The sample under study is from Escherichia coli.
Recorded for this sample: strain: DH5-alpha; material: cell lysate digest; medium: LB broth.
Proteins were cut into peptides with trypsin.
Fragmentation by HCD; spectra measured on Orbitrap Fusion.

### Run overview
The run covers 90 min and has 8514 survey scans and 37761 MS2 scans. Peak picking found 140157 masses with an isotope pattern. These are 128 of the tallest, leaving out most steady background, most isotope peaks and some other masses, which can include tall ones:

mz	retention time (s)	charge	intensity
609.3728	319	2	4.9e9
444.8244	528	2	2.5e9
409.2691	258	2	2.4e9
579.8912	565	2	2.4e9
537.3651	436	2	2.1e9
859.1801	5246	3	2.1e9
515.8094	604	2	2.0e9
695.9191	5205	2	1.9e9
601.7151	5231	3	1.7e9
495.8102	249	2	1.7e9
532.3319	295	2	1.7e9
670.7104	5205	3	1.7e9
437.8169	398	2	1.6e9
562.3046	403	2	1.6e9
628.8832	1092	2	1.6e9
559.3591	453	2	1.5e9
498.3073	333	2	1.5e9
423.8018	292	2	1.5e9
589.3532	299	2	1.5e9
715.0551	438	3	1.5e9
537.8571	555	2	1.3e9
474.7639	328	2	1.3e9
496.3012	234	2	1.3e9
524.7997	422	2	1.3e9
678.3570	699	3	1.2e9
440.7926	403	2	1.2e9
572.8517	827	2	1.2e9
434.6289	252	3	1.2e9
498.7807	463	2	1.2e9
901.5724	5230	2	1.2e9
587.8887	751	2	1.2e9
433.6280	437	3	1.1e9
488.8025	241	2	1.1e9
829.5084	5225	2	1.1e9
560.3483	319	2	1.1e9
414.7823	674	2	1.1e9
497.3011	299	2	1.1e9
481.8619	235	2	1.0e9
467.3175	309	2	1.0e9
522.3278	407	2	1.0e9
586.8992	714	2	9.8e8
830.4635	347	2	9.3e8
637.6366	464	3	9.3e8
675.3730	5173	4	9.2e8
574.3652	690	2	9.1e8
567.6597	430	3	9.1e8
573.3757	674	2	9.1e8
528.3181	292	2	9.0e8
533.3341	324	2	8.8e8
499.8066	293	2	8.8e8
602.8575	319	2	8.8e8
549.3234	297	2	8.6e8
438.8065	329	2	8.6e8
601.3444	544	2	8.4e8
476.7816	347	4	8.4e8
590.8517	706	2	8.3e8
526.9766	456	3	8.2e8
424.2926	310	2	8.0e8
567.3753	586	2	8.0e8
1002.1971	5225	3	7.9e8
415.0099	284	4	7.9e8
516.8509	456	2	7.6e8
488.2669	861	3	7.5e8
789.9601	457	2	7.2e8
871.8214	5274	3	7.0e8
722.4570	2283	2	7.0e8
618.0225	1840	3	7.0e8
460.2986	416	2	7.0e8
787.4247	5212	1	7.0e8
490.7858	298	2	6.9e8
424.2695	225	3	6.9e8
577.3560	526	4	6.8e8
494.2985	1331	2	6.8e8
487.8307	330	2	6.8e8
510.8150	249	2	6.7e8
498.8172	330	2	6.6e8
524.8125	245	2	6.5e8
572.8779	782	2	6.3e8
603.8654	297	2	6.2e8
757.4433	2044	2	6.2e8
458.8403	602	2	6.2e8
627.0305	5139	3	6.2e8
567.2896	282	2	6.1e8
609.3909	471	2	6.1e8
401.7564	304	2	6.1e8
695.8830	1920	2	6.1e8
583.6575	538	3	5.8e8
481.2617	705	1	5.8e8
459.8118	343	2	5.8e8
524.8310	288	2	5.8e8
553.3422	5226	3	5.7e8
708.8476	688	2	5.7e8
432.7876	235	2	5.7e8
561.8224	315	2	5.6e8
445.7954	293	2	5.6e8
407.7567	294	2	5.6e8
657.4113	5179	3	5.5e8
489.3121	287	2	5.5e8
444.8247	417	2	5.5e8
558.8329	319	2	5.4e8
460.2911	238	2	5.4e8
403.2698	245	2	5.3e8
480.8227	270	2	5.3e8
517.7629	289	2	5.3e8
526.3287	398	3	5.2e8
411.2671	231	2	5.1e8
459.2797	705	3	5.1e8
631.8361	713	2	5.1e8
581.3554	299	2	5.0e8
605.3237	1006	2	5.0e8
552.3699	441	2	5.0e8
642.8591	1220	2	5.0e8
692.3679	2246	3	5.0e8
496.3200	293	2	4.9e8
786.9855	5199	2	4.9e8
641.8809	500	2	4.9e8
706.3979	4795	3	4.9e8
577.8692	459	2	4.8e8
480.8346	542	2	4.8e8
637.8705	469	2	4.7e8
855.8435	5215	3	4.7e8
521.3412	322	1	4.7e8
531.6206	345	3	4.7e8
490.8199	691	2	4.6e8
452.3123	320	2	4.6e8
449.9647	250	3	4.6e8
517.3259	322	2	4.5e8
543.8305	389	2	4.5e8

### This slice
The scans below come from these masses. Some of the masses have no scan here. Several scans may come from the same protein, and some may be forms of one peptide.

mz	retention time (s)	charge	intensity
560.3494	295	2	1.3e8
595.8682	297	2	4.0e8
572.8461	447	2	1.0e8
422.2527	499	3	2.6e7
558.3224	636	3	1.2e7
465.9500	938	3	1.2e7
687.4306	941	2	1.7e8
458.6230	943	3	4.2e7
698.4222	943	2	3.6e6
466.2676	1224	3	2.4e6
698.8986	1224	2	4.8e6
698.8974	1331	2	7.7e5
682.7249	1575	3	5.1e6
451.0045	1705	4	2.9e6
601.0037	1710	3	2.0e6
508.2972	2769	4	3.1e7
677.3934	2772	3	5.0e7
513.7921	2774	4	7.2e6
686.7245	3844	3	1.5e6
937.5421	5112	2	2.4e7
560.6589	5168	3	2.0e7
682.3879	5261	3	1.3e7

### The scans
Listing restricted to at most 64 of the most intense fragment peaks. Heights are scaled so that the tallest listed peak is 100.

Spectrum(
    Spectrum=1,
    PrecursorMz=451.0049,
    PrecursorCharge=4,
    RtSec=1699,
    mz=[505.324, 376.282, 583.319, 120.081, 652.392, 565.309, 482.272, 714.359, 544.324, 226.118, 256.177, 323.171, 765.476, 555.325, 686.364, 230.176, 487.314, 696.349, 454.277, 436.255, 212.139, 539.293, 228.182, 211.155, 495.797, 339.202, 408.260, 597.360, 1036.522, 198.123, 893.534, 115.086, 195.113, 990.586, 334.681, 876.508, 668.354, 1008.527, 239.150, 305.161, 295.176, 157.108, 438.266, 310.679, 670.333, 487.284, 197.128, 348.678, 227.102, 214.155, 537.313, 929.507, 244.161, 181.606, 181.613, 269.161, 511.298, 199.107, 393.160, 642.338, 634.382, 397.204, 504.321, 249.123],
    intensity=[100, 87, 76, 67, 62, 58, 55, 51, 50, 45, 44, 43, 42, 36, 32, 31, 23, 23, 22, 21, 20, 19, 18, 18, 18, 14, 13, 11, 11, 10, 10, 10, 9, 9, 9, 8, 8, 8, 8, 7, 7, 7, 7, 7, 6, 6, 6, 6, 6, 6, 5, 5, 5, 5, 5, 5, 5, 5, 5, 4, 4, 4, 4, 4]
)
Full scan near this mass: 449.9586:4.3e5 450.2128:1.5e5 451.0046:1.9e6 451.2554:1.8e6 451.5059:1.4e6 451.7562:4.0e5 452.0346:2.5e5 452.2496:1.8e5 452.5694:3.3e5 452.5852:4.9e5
Likeliest peptide: RVPETMPPQLFEK[TMT6plex]
Probability correct: 99%
Peak assignments: b2-17^2 120.081 | int(PP) 195.113 | int(VP) 197.128 | int(PQ-28) 198.123 | int(PE-28) 199.107 | int(PQ) 226.118 | int(PE) 227.102 | a2 228.182 | b2-17 239.150 | y2-18^2 244.161 | b2 256.177 | int(PPQ) 323.171 | int(PQL) 339.202 | b6-18^2 348.678 | y1 376.282 | b7-18^2 397.204 | int(PPQL) 436.255 | y5-18^2 438.266 | a4 454.277 | b4 482.272 | y6-17^2 487.284 | y2-18 487.314 | y6^2 495.797 | y2 505.324 | y7^2 544.324 | a5 555.325 | b5-18 565.309 | b5 583.319 | y3-18 634.382 | y3 652.392 | a6 686.364 | b6-18 696.349 | b6 714.359 | y4 765.476 | y5-17 876.508 | y5 893.534 | y6 990.586 | b9 1036.522

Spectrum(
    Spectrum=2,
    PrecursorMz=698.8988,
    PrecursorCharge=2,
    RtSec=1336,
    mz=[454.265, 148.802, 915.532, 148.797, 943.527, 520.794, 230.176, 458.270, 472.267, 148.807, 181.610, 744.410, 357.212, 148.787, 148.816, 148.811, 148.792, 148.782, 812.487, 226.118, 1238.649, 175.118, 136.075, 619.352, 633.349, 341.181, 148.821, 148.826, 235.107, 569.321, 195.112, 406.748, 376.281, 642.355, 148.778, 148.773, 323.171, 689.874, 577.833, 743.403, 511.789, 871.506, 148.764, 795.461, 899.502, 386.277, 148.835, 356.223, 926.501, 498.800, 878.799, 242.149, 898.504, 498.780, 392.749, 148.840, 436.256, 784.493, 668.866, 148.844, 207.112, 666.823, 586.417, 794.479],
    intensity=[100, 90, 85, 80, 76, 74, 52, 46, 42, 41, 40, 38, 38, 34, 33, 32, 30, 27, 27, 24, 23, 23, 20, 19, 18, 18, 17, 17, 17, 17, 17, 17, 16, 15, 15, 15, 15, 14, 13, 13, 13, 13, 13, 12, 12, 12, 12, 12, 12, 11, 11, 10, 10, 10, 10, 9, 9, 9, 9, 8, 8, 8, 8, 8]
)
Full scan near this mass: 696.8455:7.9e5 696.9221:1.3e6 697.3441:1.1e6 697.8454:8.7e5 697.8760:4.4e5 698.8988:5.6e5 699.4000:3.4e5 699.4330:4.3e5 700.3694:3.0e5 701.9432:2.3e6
Likeliest peptide: [TMT6plex]-RVPETMPPQL
Probability correct: 99%
Peak assignments: y2-18 242.149 | int(PPQ) 323.171 | y3 357.212 | b1 386.277 | b5^2 406.748 | y4-18 436.256 | y4 454.265 | b6^2 472.267 | b7-18^2 511.789 | b7^2 520.794 | b8^2 569.321 | b9^2 633.349 | a5 784.493 | b5-18 794.479 | b5-17 795.461 | b5 812.487 | a6 915.532 | b6-17 926.501 | b6 943.527

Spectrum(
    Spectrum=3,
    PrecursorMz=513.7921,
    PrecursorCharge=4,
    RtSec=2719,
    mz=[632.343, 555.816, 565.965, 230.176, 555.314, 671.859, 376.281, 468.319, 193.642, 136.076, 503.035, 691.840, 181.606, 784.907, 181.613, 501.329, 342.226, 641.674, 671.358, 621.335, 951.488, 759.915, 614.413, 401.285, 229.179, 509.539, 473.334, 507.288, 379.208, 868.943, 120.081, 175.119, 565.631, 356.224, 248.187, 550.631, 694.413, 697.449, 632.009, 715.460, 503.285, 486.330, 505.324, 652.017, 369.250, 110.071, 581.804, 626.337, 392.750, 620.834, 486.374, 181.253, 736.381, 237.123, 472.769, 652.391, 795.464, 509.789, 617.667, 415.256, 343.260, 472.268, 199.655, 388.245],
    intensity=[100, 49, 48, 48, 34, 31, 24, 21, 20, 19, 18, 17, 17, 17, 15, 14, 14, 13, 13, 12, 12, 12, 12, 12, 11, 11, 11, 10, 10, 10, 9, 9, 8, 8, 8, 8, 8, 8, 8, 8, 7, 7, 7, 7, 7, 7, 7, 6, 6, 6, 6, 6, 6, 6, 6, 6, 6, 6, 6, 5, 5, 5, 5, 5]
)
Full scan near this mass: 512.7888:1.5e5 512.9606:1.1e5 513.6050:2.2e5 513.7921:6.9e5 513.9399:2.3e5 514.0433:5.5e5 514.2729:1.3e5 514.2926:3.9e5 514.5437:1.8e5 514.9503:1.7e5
Likeliest peptide: unassigned

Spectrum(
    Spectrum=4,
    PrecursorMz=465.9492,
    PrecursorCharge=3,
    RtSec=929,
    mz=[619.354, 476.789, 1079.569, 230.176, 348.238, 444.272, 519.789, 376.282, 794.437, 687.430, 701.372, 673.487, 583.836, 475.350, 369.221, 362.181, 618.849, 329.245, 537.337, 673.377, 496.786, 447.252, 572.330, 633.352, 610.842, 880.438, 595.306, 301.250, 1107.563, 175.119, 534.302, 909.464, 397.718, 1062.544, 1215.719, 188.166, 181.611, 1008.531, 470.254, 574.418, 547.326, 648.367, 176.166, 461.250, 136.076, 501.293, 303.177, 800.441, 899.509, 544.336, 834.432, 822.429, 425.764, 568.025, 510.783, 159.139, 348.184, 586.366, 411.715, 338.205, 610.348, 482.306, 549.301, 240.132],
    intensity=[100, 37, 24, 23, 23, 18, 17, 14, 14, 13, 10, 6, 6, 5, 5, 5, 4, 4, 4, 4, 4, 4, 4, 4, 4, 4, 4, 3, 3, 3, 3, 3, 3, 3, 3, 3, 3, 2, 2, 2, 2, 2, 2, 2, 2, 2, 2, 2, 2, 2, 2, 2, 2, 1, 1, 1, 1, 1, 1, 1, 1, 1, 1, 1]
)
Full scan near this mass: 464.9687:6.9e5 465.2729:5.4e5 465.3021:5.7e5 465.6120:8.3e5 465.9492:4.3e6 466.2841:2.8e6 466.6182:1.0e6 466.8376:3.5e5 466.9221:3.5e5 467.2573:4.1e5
Likeliest peptide: [TMT6plex]-VDGAEVVVK[TMT6plex], carrying a sodium ion in place of a proton (+21.982 Da) at an undetermined site
Probability correct: 90%
Peak assignments: a1 301.250 | b1 329.245 | y1 376.282 | b2 444.272 | y2 475.350 | y7^2 476.789 | b3 501.293 | y8^2 534.302 | a4 544.336 | b4 572.330 | y3 574.418 | y4 673.487 | a6 794.437 | b6 822.429

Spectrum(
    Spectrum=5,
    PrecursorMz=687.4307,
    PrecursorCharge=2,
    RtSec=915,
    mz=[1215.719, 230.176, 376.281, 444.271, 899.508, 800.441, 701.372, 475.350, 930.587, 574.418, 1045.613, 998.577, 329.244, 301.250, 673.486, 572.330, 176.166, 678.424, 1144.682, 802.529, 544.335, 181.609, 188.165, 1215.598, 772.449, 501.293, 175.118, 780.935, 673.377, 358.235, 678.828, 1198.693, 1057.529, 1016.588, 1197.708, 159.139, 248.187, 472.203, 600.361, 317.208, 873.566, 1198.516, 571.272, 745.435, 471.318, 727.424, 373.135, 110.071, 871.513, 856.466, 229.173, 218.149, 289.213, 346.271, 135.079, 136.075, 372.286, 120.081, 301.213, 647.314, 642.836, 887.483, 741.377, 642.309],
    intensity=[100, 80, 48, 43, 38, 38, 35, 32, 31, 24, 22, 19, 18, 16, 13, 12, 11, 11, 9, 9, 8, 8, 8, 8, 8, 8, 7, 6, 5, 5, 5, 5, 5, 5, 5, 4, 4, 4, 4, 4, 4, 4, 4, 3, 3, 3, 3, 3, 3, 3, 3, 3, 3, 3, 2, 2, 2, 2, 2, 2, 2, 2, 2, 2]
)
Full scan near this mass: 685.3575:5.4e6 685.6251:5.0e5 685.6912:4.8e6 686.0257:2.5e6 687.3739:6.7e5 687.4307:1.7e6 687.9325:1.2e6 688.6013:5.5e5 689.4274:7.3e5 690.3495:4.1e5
Compared with scan 4, the neutral mass is about 21.98 Da lighter. Recurring here: scan 4's b1, b2, b3, b4, y1, y2, y3 and y4. Shifted by that mass: scan 4's b6 to 800.441.
Likeliest peptide: [TMT6plex]-VDGAEVVVK[TMT6plex]
Probability correct: 99%
Peak assignments: a1 301.250 | b1 329.244 | int(DGAE) 373.135 | y1 376.281 | b2 444.271 | y2 475.350 | b3 501.293 | a4 544.335 | b4 572.330 | y3 574.418 | a5 673.377 | y4 673.486 | precursor-18^2 678.424 | b5 701.372 | a6 772.449 | b6 800.441 | y5 802.529 | a7 871.513 | y6 873.566 | b7 899.508 | y7 930.587 | b8 998.577 | y8 1045.613

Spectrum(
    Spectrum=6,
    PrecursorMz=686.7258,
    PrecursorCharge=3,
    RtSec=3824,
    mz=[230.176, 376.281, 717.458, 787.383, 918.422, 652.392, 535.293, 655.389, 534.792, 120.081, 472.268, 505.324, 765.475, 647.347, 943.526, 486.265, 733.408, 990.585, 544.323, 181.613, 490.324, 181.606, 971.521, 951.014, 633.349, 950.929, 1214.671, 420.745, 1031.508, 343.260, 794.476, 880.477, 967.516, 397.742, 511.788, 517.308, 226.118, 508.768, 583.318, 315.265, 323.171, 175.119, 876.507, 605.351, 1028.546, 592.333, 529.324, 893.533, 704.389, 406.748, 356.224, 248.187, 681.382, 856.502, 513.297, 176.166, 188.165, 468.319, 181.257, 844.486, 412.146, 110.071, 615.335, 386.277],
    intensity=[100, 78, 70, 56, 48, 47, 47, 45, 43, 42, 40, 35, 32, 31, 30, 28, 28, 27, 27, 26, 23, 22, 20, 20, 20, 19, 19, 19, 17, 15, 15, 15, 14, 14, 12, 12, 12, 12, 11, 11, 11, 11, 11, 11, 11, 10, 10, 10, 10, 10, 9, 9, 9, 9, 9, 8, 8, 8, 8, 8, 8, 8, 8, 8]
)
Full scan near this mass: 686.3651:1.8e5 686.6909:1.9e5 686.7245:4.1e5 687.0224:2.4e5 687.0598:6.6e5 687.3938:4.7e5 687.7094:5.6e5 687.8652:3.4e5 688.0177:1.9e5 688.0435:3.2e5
Likeliest peptide: [TMT6plex]-RVPET[Formyl]MPPQLFEK[TMT6plex]
Probability correct: 45%
Competing matches: another sequence or form (confidence 55%)
Peak assignments: immonium F 120.081 | int(PPQ) 323.171 | b4^2 356.224 | y1 376.281 | b1 386.277 | b5^2 420.745 | b2-17 468.319 | b6^2 486.265 | y2 505.324 | b7^2 534.792 | b7^2 isotope 535.293 | y7^2 544.323 | b8^2 583.318 | b9^2 647.347 | y3 652.392 | y4 765.475 | y5-17 876.507 | y5 893.533 | a6 943.526 | b6 971.521 | y6 990.585

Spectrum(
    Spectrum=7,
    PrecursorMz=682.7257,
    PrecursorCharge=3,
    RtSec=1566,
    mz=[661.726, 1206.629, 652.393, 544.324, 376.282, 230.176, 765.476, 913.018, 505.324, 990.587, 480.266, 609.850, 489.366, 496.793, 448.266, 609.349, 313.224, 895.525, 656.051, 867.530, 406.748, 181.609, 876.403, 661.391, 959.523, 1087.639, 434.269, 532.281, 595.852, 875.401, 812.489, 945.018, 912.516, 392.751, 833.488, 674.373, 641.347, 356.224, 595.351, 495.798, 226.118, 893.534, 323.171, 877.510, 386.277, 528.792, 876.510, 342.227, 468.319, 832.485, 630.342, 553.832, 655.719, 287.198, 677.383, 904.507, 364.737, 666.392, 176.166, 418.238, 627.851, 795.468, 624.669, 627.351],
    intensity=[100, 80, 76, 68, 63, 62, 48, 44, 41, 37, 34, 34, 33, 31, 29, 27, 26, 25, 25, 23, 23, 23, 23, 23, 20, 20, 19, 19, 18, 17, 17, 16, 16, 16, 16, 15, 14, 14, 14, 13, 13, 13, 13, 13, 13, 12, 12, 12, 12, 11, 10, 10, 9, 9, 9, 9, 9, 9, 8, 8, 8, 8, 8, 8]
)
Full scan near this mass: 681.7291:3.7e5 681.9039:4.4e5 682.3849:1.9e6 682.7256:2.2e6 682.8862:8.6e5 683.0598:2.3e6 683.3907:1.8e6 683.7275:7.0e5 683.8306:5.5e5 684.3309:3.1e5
Compared with scan 1, the neutral mass is about 245.16 Da heavier. Shared peaks include that scan's y1, y2, y3, y4, y5, y6, y6^2 and y7^2. Shifted by that mass: that scan's b6 to 959.523.
Likeliest peptide: [TMT6plex]-RVPETM[Oxidation]PPQLFEK[TMT6plex]
Probability correct: 99%
Peak assignments: int(PPQ) 323.171 | b4^2 356.224 | y1 376.282 | b1 386.277 | b5^2 406.748 | b2-17 468.319 | b6^2 480.266 | y6^2 495.798 | y2 505.324 | b7^2 528.792 | y7^2 544.324 | b9^2 641.347 | y3 652.393 | precursor-64^3 661.391 | y4 765.476 | b5-17 795.468 | b5 812.489 | y5-17 876.510 | y5-17 isotope 877.510 | y5 893.534 | b6-64 895.525 | b6 959.523 | y6 990.587 | y7 1087.639

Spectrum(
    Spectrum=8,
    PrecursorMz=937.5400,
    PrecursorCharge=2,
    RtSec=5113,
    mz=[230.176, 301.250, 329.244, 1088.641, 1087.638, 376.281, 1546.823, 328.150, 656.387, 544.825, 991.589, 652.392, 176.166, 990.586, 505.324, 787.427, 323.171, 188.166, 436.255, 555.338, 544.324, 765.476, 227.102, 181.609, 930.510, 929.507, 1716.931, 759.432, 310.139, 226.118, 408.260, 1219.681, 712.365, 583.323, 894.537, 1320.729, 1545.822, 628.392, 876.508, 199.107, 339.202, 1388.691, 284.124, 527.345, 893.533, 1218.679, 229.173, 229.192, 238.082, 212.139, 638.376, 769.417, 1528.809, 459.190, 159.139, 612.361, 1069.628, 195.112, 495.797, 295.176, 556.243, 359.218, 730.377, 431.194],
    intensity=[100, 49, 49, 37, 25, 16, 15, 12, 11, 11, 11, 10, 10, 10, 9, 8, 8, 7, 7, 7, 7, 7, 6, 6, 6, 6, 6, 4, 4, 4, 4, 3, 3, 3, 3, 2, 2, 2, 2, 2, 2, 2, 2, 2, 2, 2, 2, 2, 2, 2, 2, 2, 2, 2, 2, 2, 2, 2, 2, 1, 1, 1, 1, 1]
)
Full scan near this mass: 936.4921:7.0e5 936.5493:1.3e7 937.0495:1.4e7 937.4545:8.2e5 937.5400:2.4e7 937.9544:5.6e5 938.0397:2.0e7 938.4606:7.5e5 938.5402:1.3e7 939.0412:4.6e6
Relative to scan 1, the neutral mass is about 73.07 Da heavier. Recurring here: that scan's y1, y2, y3, y4, y5, y6, y6^2 and y7^2. Shifted by that mass: that scan's b2 to 329.244 (b1 here), b4 to 555.338 (b3 here), b5 to 656.387 (b4 here), b6 to 787.427 (b5 here).
Likeliest peptide: [TMT6plex]-VPETMPPQLFEK[TMT6plex]
Probability correct: 99%
Peak assignments: int(PP) 195.112 | int(PE-28) 199.107 | int(PQ) 226.118 | int(PE) 227.102 | a1 301.250 | int(PET-18) 310.139 | int(PPQ) 323.171 | int(PET) 328.150 | b1 329.244 | int(PQL) 339.202 | y1 376.281 | int(PPQL) 436.255 | int(PETM) 459.190 | y6^2 495.797 | y2 505.324 | a3 527.345 | y7^2 544.324 | b3 555.338 | int(PETMP) 556.243 | a4 628.392 | b4-18 638.376 | y3 652.392 | b4 656.387 | a5 759.432 | y4 765.476 | b5-18 769.417 | b5 787.427 | y5-17 876.508 | y5 893.533 | y6 990.586 | y6 isotope 991.589 | y7-18 1069.628 | y7 1087.638 | y8 1218.679 | y11-17 1528.809 | y11 1545.822

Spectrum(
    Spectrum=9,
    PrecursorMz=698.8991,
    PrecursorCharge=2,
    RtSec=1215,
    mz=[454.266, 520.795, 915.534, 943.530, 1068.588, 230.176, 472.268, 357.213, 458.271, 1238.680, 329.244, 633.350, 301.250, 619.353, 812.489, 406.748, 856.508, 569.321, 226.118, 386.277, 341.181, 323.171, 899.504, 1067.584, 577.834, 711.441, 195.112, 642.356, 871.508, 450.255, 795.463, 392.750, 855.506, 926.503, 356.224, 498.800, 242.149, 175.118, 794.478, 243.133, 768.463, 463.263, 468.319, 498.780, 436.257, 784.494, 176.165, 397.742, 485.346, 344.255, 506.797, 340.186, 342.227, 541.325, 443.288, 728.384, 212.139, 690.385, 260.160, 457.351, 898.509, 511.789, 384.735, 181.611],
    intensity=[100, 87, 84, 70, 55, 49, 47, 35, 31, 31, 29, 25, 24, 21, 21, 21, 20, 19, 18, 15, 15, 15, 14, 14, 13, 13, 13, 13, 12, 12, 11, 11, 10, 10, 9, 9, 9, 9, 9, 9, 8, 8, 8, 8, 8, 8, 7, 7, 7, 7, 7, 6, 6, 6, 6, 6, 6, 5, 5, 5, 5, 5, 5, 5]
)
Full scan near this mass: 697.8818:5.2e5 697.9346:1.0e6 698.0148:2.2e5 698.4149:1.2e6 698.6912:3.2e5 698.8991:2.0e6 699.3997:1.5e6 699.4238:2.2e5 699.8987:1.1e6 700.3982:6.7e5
The same precursor as scan 2, but 2 min earlier. Recurring here: scan 2's b5^2, b6, b6^2, b7^2, b8^2, b9^2, y3 and y4.
Likeliest peptide: [TMT6plex]-RVPETMPPQL
Probability correct: 99%
Peak assignments: int(PP) 195.112 | int(PQ) 226.118 | y2-18 242.149 | y2-17 243.133 | y2 260.160 | int(PPQ) 323.171 | y3-17 340.186 | y3 357.213 | b1 386.277 | b5-18^2 397.742 | b5^2 406.748 | y4-18 436.257 | y4 454.266 | a2 457.351 | b6-18^2 463.263 | b2-17 468.319 | b6^2 472.268 | b2 485.346 | b7-18^2 511.789 | b7^2 520.795 | b8^2 569.321 | b9^2 633.350 | precursor-17^2 690.385 | b4 711.441 | a5 784.494 | b5-18 794.478 | b5-17 795.463 | b5 812.489 | a6 915.534 | b6-17 926.503 | b6 943.530

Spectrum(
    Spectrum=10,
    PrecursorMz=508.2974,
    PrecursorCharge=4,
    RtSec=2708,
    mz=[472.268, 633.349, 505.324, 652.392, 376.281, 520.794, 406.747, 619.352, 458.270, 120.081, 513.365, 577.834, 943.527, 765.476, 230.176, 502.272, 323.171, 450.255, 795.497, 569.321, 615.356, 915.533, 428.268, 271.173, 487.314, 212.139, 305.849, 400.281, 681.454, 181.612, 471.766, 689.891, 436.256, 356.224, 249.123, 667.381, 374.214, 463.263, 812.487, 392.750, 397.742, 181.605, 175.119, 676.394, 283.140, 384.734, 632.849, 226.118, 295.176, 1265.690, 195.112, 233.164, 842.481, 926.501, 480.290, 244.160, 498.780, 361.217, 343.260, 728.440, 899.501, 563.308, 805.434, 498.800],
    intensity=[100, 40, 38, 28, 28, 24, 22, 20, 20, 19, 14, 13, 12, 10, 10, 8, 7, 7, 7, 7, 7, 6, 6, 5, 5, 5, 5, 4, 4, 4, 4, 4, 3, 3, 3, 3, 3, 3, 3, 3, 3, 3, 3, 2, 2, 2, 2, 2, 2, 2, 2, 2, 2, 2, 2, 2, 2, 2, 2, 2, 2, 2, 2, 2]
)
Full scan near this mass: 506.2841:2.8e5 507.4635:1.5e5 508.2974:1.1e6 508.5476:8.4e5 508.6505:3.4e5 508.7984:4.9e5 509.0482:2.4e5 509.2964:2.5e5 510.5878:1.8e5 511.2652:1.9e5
Compared with scan 1, the neutral mass is about 229.17 Da heavier. Recurring here: that scan's y1, y2, y3 and y4. Shifted by that mass: scan 1's b5 to 812.487, b6 to 943.527, b9 to 1265.690.
Likeliest peptide: [TMT6plex]-RVPETMPPQLFEK[TMT6plex]
Probability correct: 99%
Peak assignments: immonium F 120.081 | int(PP) 195.112 | int(PQ) 226.118 | y2-18^2 244.160 | int(PPQ) 323.171 | b4^2 356.224 | y1 376.281 | b5-18^2 397.742 | b5^2 406.747 | int(PPQL) 436.256 | b6-18^2 463.263 | b6^2 472.268 | y2-18 487.314 | y2 505.324 | b7^2 520.794 | b8^2 569.321 | b9^2 633.349 | y3 652.392 | b10^2 689.891 | y4 765.476 | b5 812.487 | a6 915.533 | b6-17 926.501 | b6 943.527 | b9 1265.690

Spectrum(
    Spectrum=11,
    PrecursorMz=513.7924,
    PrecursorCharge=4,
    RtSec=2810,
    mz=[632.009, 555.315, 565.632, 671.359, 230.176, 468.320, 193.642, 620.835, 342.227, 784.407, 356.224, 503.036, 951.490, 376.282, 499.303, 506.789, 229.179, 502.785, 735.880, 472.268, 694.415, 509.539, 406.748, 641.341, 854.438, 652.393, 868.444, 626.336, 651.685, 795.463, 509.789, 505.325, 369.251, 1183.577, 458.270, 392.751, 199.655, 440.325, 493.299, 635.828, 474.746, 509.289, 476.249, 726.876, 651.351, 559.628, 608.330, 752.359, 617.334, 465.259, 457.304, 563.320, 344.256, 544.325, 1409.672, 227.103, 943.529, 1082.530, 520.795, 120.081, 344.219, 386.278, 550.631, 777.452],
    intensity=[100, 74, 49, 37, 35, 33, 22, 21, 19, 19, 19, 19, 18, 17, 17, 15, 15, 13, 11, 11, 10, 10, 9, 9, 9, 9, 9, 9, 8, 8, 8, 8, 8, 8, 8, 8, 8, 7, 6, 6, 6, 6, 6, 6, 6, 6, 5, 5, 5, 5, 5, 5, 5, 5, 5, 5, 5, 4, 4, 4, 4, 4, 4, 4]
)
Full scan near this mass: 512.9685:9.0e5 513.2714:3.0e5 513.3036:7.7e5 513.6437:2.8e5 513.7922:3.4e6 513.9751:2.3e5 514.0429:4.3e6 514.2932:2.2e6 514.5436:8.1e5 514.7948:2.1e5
Likeliest peptide: no peptide assigned

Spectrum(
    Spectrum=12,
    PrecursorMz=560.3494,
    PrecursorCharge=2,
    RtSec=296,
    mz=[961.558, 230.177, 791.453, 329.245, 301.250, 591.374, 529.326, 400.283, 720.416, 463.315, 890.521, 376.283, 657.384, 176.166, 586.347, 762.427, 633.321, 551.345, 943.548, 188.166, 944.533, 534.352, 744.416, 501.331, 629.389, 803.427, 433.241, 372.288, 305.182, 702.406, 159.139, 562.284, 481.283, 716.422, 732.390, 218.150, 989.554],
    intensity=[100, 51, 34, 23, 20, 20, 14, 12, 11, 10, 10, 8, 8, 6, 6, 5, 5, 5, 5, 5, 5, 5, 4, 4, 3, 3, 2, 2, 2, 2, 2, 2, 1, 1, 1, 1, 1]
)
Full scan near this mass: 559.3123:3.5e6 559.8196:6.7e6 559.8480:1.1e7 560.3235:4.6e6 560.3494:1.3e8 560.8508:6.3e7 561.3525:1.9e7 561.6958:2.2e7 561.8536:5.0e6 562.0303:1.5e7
Likeliest peptide: [TMT6plex]-VAEGASK[TMT6plex]
Probability correct: 99%
Peak assignments: a1 301.250 | b1 329.245 | a2 372.288 | y1 376.283 | b2 400.283 | y2 463.315 | a3 501.331 | b3 529.326 | y3 534.352 | precursor-18^2 551.345 | b4 586.347 | y4 591.374 | a5 629.389 | b5 657.384 | y5-18 702.406 | a6 716.422 | y5 720.416 | b6 744.416 | y6 791.453

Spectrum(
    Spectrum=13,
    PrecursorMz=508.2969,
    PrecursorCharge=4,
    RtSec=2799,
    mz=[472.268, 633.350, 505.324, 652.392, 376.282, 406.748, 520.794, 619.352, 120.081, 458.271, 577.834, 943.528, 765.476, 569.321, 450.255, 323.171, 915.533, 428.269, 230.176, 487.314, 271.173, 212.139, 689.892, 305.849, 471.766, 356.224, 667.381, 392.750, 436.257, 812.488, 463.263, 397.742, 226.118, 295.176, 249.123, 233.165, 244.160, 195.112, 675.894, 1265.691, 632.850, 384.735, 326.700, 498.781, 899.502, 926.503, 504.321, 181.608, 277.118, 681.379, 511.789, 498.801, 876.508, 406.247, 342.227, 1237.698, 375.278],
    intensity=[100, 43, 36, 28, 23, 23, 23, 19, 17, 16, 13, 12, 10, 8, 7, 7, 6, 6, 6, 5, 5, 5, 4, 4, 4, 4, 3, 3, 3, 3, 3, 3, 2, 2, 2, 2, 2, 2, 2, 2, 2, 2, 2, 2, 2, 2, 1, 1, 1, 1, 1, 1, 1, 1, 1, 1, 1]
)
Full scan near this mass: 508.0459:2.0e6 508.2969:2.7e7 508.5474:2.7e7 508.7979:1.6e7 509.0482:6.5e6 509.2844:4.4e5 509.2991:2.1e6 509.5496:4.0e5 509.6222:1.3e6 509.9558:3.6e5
Same precursor as scan 10, but 2 min later. The peaks in common include that scan's b8^2, b9, b9^2, b10^2, y1, y2, y3 and y4.
Likeliest peptide: [TMT6plex]-RVPETMPPQLFEK[TMT6plex]
Probability correct: 99%
Peak assignments: immonium F 120.081 | int(PP) 195.112 | int(PQ) 226.118 | y2-18^2 244.160 | int(FE-28) 249.123 | int(FE) 277.118 | int(PPQ) 323.171 | y3^2 326.700 | b4^2 356.224 | y1 376.282 | b5-18^2 397.742 | b5^2 406.748 | int(PPQL) 436.257 | b6-18^2 463.263 | b6^2 472.268 | y2-18 487.314 | y2 505.324 | b7-18^2 511.789 | b7^2 520.794 | b8^2 569.321 | b9^2 633.350 | y3 652.392 | b10-17^2 681.379 | b10^2 689.892 | y4 765.476 | b5 812.488 | y5-17 876.508 | a6 915.533 | b6-17 926.503 | b6 943.528 | a9 1237.698 | b9 1265.691

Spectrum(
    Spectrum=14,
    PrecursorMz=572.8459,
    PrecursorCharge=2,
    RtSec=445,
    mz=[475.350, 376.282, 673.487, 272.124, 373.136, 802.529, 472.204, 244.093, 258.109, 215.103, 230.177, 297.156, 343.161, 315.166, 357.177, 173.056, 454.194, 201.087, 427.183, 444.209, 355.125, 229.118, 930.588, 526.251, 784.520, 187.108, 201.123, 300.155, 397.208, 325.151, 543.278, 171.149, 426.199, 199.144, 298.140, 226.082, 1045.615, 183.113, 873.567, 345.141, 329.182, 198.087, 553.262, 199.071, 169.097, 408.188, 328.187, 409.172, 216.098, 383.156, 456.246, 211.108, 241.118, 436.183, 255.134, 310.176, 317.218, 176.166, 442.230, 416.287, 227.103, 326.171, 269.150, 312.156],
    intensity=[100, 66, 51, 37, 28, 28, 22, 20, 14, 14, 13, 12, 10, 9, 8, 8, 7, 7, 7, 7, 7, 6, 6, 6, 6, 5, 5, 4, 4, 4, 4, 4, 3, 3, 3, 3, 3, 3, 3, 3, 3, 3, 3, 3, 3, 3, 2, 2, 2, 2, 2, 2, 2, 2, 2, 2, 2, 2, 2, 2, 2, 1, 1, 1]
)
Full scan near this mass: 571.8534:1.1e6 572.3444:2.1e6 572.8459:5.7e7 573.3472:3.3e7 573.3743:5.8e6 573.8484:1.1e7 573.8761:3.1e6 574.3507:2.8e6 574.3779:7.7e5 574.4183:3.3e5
Relative to scan 5, this peptide measures about 229.17 Da lighter. Shared peaks include that scan's y1, y2, y4, y5, y6, y7 and y8. Moved by the same mass: that scan's b2 to 215.103, b3 to 272.124, b4 to 343.161, b5 to 472.204.
Likeliest peptide: VDGAEVVVK[TMT6plex]
Probability correct: 99%
Peak assignments: int(VV-28) 171.149 | int(DG) 173.056 | a2 187.108 | int(VV) 199.144 | int(AE) 201.087 | int(EV-28) 201.123 | int(EV-18) 211.108 | b2 215.103 | int(EV) 229.118 | int(DGA) 244.093 | int(GAE) 258.109 | b3 272.124 | int(AEV) 300.155 | int(EVV-18) 310.176 | a4 315.166 | b4-18 325.151 | int(EVV) 328.187 | b4 343.161 | int(GAEV) 357.177 | int(DGAE) 373.136 | y1 376.282 | a5 444.209 | b5-18 454.194 | b5 472.204 | y2 475.350 | b6-18 553.262 | y4 673.487 | y5-18 784.520 | y5 802.529 | y6 873.567 | y7 930.588 | y8 1045.615

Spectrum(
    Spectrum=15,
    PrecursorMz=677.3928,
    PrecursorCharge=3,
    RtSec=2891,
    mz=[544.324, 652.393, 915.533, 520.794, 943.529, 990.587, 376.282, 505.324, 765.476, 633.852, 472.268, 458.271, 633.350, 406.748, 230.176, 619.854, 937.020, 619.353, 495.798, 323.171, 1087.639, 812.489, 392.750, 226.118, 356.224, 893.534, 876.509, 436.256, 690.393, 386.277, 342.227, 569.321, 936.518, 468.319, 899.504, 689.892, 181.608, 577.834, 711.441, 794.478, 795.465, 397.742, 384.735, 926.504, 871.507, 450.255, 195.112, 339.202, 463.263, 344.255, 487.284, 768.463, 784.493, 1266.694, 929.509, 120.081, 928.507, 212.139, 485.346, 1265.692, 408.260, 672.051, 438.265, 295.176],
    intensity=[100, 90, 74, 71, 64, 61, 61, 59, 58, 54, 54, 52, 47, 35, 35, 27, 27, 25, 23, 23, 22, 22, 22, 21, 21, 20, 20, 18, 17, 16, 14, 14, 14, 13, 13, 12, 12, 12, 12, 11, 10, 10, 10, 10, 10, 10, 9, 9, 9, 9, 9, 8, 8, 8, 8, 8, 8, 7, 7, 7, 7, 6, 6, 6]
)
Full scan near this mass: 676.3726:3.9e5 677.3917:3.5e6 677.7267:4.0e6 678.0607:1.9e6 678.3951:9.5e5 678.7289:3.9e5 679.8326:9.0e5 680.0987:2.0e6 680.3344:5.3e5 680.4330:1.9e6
Same neutral mass as scan 13, at another charge, but 2 min later. Shared peaks include scan 13's b8^2, b9, b9^2, b10^2, y1, y2, y3 and y4.
Likeliest peptide: [TMT6plex]-RVPETMPPQLFEK[TMT6plex]
Probability correct: 99%
Peak assignments: immonium F 120.081 | int(PP) 195.112 | int(PQ) 226.118 | int(PPQ) 323.171 | int(PQL) 339.202 | b4^2 356.224 | y1 376.282 | b1 386.277 | b5-18^2 397.742 | b5^2 406.748 | int(PPQL) 436.256 | y5-18^2 438.265 | b6-18^2 463.263 | b2-17 468.319 | b6^2 472.268 | b2 485.346 | y6-17^2 487.284 | y6^2 495.798 | y2 505.324 | b7^2 520.794 | y7^2 544.324 | b8^2 569.321 | b9^2 633.350 | b9^2 isotope 633.852 | y3 652.393 | b10^2 689.892 | b10^2 isotope 690.393 | b4 711.441 | y4 765.476 | a5 784.493 | b5-18 794.478 | b5-17 795.465 | b5 812.489 | y5-17 876.509 | y5 893.534 | a6 915.533 | b6-17 926.504 | b6 943.529 | y6 990.587 | y7 1087.639 | b9 1265.692 | b9 isotope 1266.694

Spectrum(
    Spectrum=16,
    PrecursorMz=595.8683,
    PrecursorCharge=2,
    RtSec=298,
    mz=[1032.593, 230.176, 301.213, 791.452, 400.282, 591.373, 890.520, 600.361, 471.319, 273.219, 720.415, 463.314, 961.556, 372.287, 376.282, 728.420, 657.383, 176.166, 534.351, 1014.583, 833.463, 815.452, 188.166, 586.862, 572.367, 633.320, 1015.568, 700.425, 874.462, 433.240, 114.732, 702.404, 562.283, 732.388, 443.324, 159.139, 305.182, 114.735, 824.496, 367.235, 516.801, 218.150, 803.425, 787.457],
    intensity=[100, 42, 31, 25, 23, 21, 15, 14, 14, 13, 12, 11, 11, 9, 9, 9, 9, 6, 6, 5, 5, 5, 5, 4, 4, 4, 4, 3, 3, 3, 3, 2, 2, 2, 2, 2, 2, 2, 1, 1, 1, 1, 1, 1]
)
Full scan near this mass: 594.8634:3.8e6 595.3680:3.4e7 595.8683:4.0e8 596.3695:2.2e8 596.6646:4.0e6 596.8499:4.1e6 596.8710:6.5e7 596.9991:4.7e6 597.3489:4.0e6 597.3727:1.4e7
Against scan 12, this peptide measures about 71.04 Da heavier. Shared peaks include that scan's y1, y2, y3, y4, y5 and y6. Moved by the same mass: that scan's b1 to 400.282 (b2 here), b2 to 471.319 (b3 here), b3 to 600.361 (b4 here), b4 to 657.383 (b5 here), b5 to 728.420 (b6 here).
Likeliest peptide: [TMT6plex]-AVAEGASK[TMT6plex]
Probability correct: 99%
Peak assignments: a1 273.219 | b1 301.213 | a2 372.287 | y1 376.282 | b2 400.282 | a3 443.324 | y2 463.314 | b3 471.319 | y3 534.351 | a4 572.367 | precursor-18^2 586.862 | y4 591.373 | b4 600.361 | b5 657.383 | a6 700.425 | y5-18 702.404 | y5 720.415 | b6 728.420 | a7 787.457 | y6 791.452 | b7 815.452 | y7 890.520

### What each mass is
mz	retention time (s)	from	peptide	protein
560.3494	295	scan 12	[TMT6plex]-VAEGASK[TMT6plex]	wrbA (or a close relative)
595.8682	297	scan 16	[TMT6plex]-AVAEGASK[TMT6plex]	wrbA (or a close relative)
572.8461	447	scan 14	VDGAEVVVK[TMT6plex]	wrbA (or a close relative)
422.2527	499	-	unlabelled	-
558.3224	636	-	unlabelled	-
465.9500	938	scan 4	[TMT6plex]-VDGAEVVVK[TMT6plex] with a sodium ion in place of a proton (+21.982 Da) (unlocalised)	wrbA (or a close relative)
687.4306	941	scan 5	[TMT6plex]-VDGAEVVVK[TMT6plex]	wrbA (or a close relative)
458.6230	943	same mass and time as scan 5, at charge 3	[TMT6plex]-VDGAEVVVK[TMT6plex]	wrbA (or a close relative)
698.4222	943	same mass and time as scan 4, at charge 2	[TMT6plex]-VDGAEVVVK[TMT6plex] plus a sodium ion in place of a proton (+21.982 Da), site not determined	wrbA (or a close relative)
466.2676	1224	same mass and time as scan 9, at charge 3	[TMT6plex]-RVPETMPPQL	wrbA
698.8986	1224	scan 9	[TMT6plex]-RVPETMPPQL	wrbA
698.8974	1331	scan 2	[TMT6plex]-RVPETMPPQL	wrbA
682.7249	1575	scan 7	[TMT6plex]-RVPETM[Oxidation]PPQLFEK[TMT6plex]	wrbA
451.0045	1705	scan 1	RVPETMPPQLFEK[TMT6plex]	wrbA
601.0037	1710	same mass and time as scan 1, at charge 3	RVPETMPPQLFEK[TMT6plex]	wrbA
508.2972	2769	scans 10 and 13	[TMT6plex]-RVPETMPPQLFEK[TMT6plex]	wrbA
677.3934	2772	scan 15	[TMT6plex]-RVPETMPPQLFEK[TMT6plex]	wrbA
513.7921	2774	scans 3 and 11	unlabelled	-
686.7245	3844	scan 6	[TMT6plex]-RVPET[Formyl]MPPQLFEK[TMT6plex] (only a guess)	wrbA, if the peptide is right
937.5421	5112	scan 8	[TMT6plex]-VPETMPPQLFEK[TMT6plex]	wrbA
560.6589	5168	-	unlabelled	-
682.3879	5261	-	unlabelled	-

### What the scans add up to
- Scans 1, 2, 4, 5, 7, 8, 9, 10, 12, 13, 14, 15 and 16: 6 peptides of NAD(P)H dehydrogenase (quinone) (wrbA, P0A8G6). These scans cover residues 21-50 of its 198 residues. 3 of the peptides could also come from a close relative. Scan 6 may belong here too.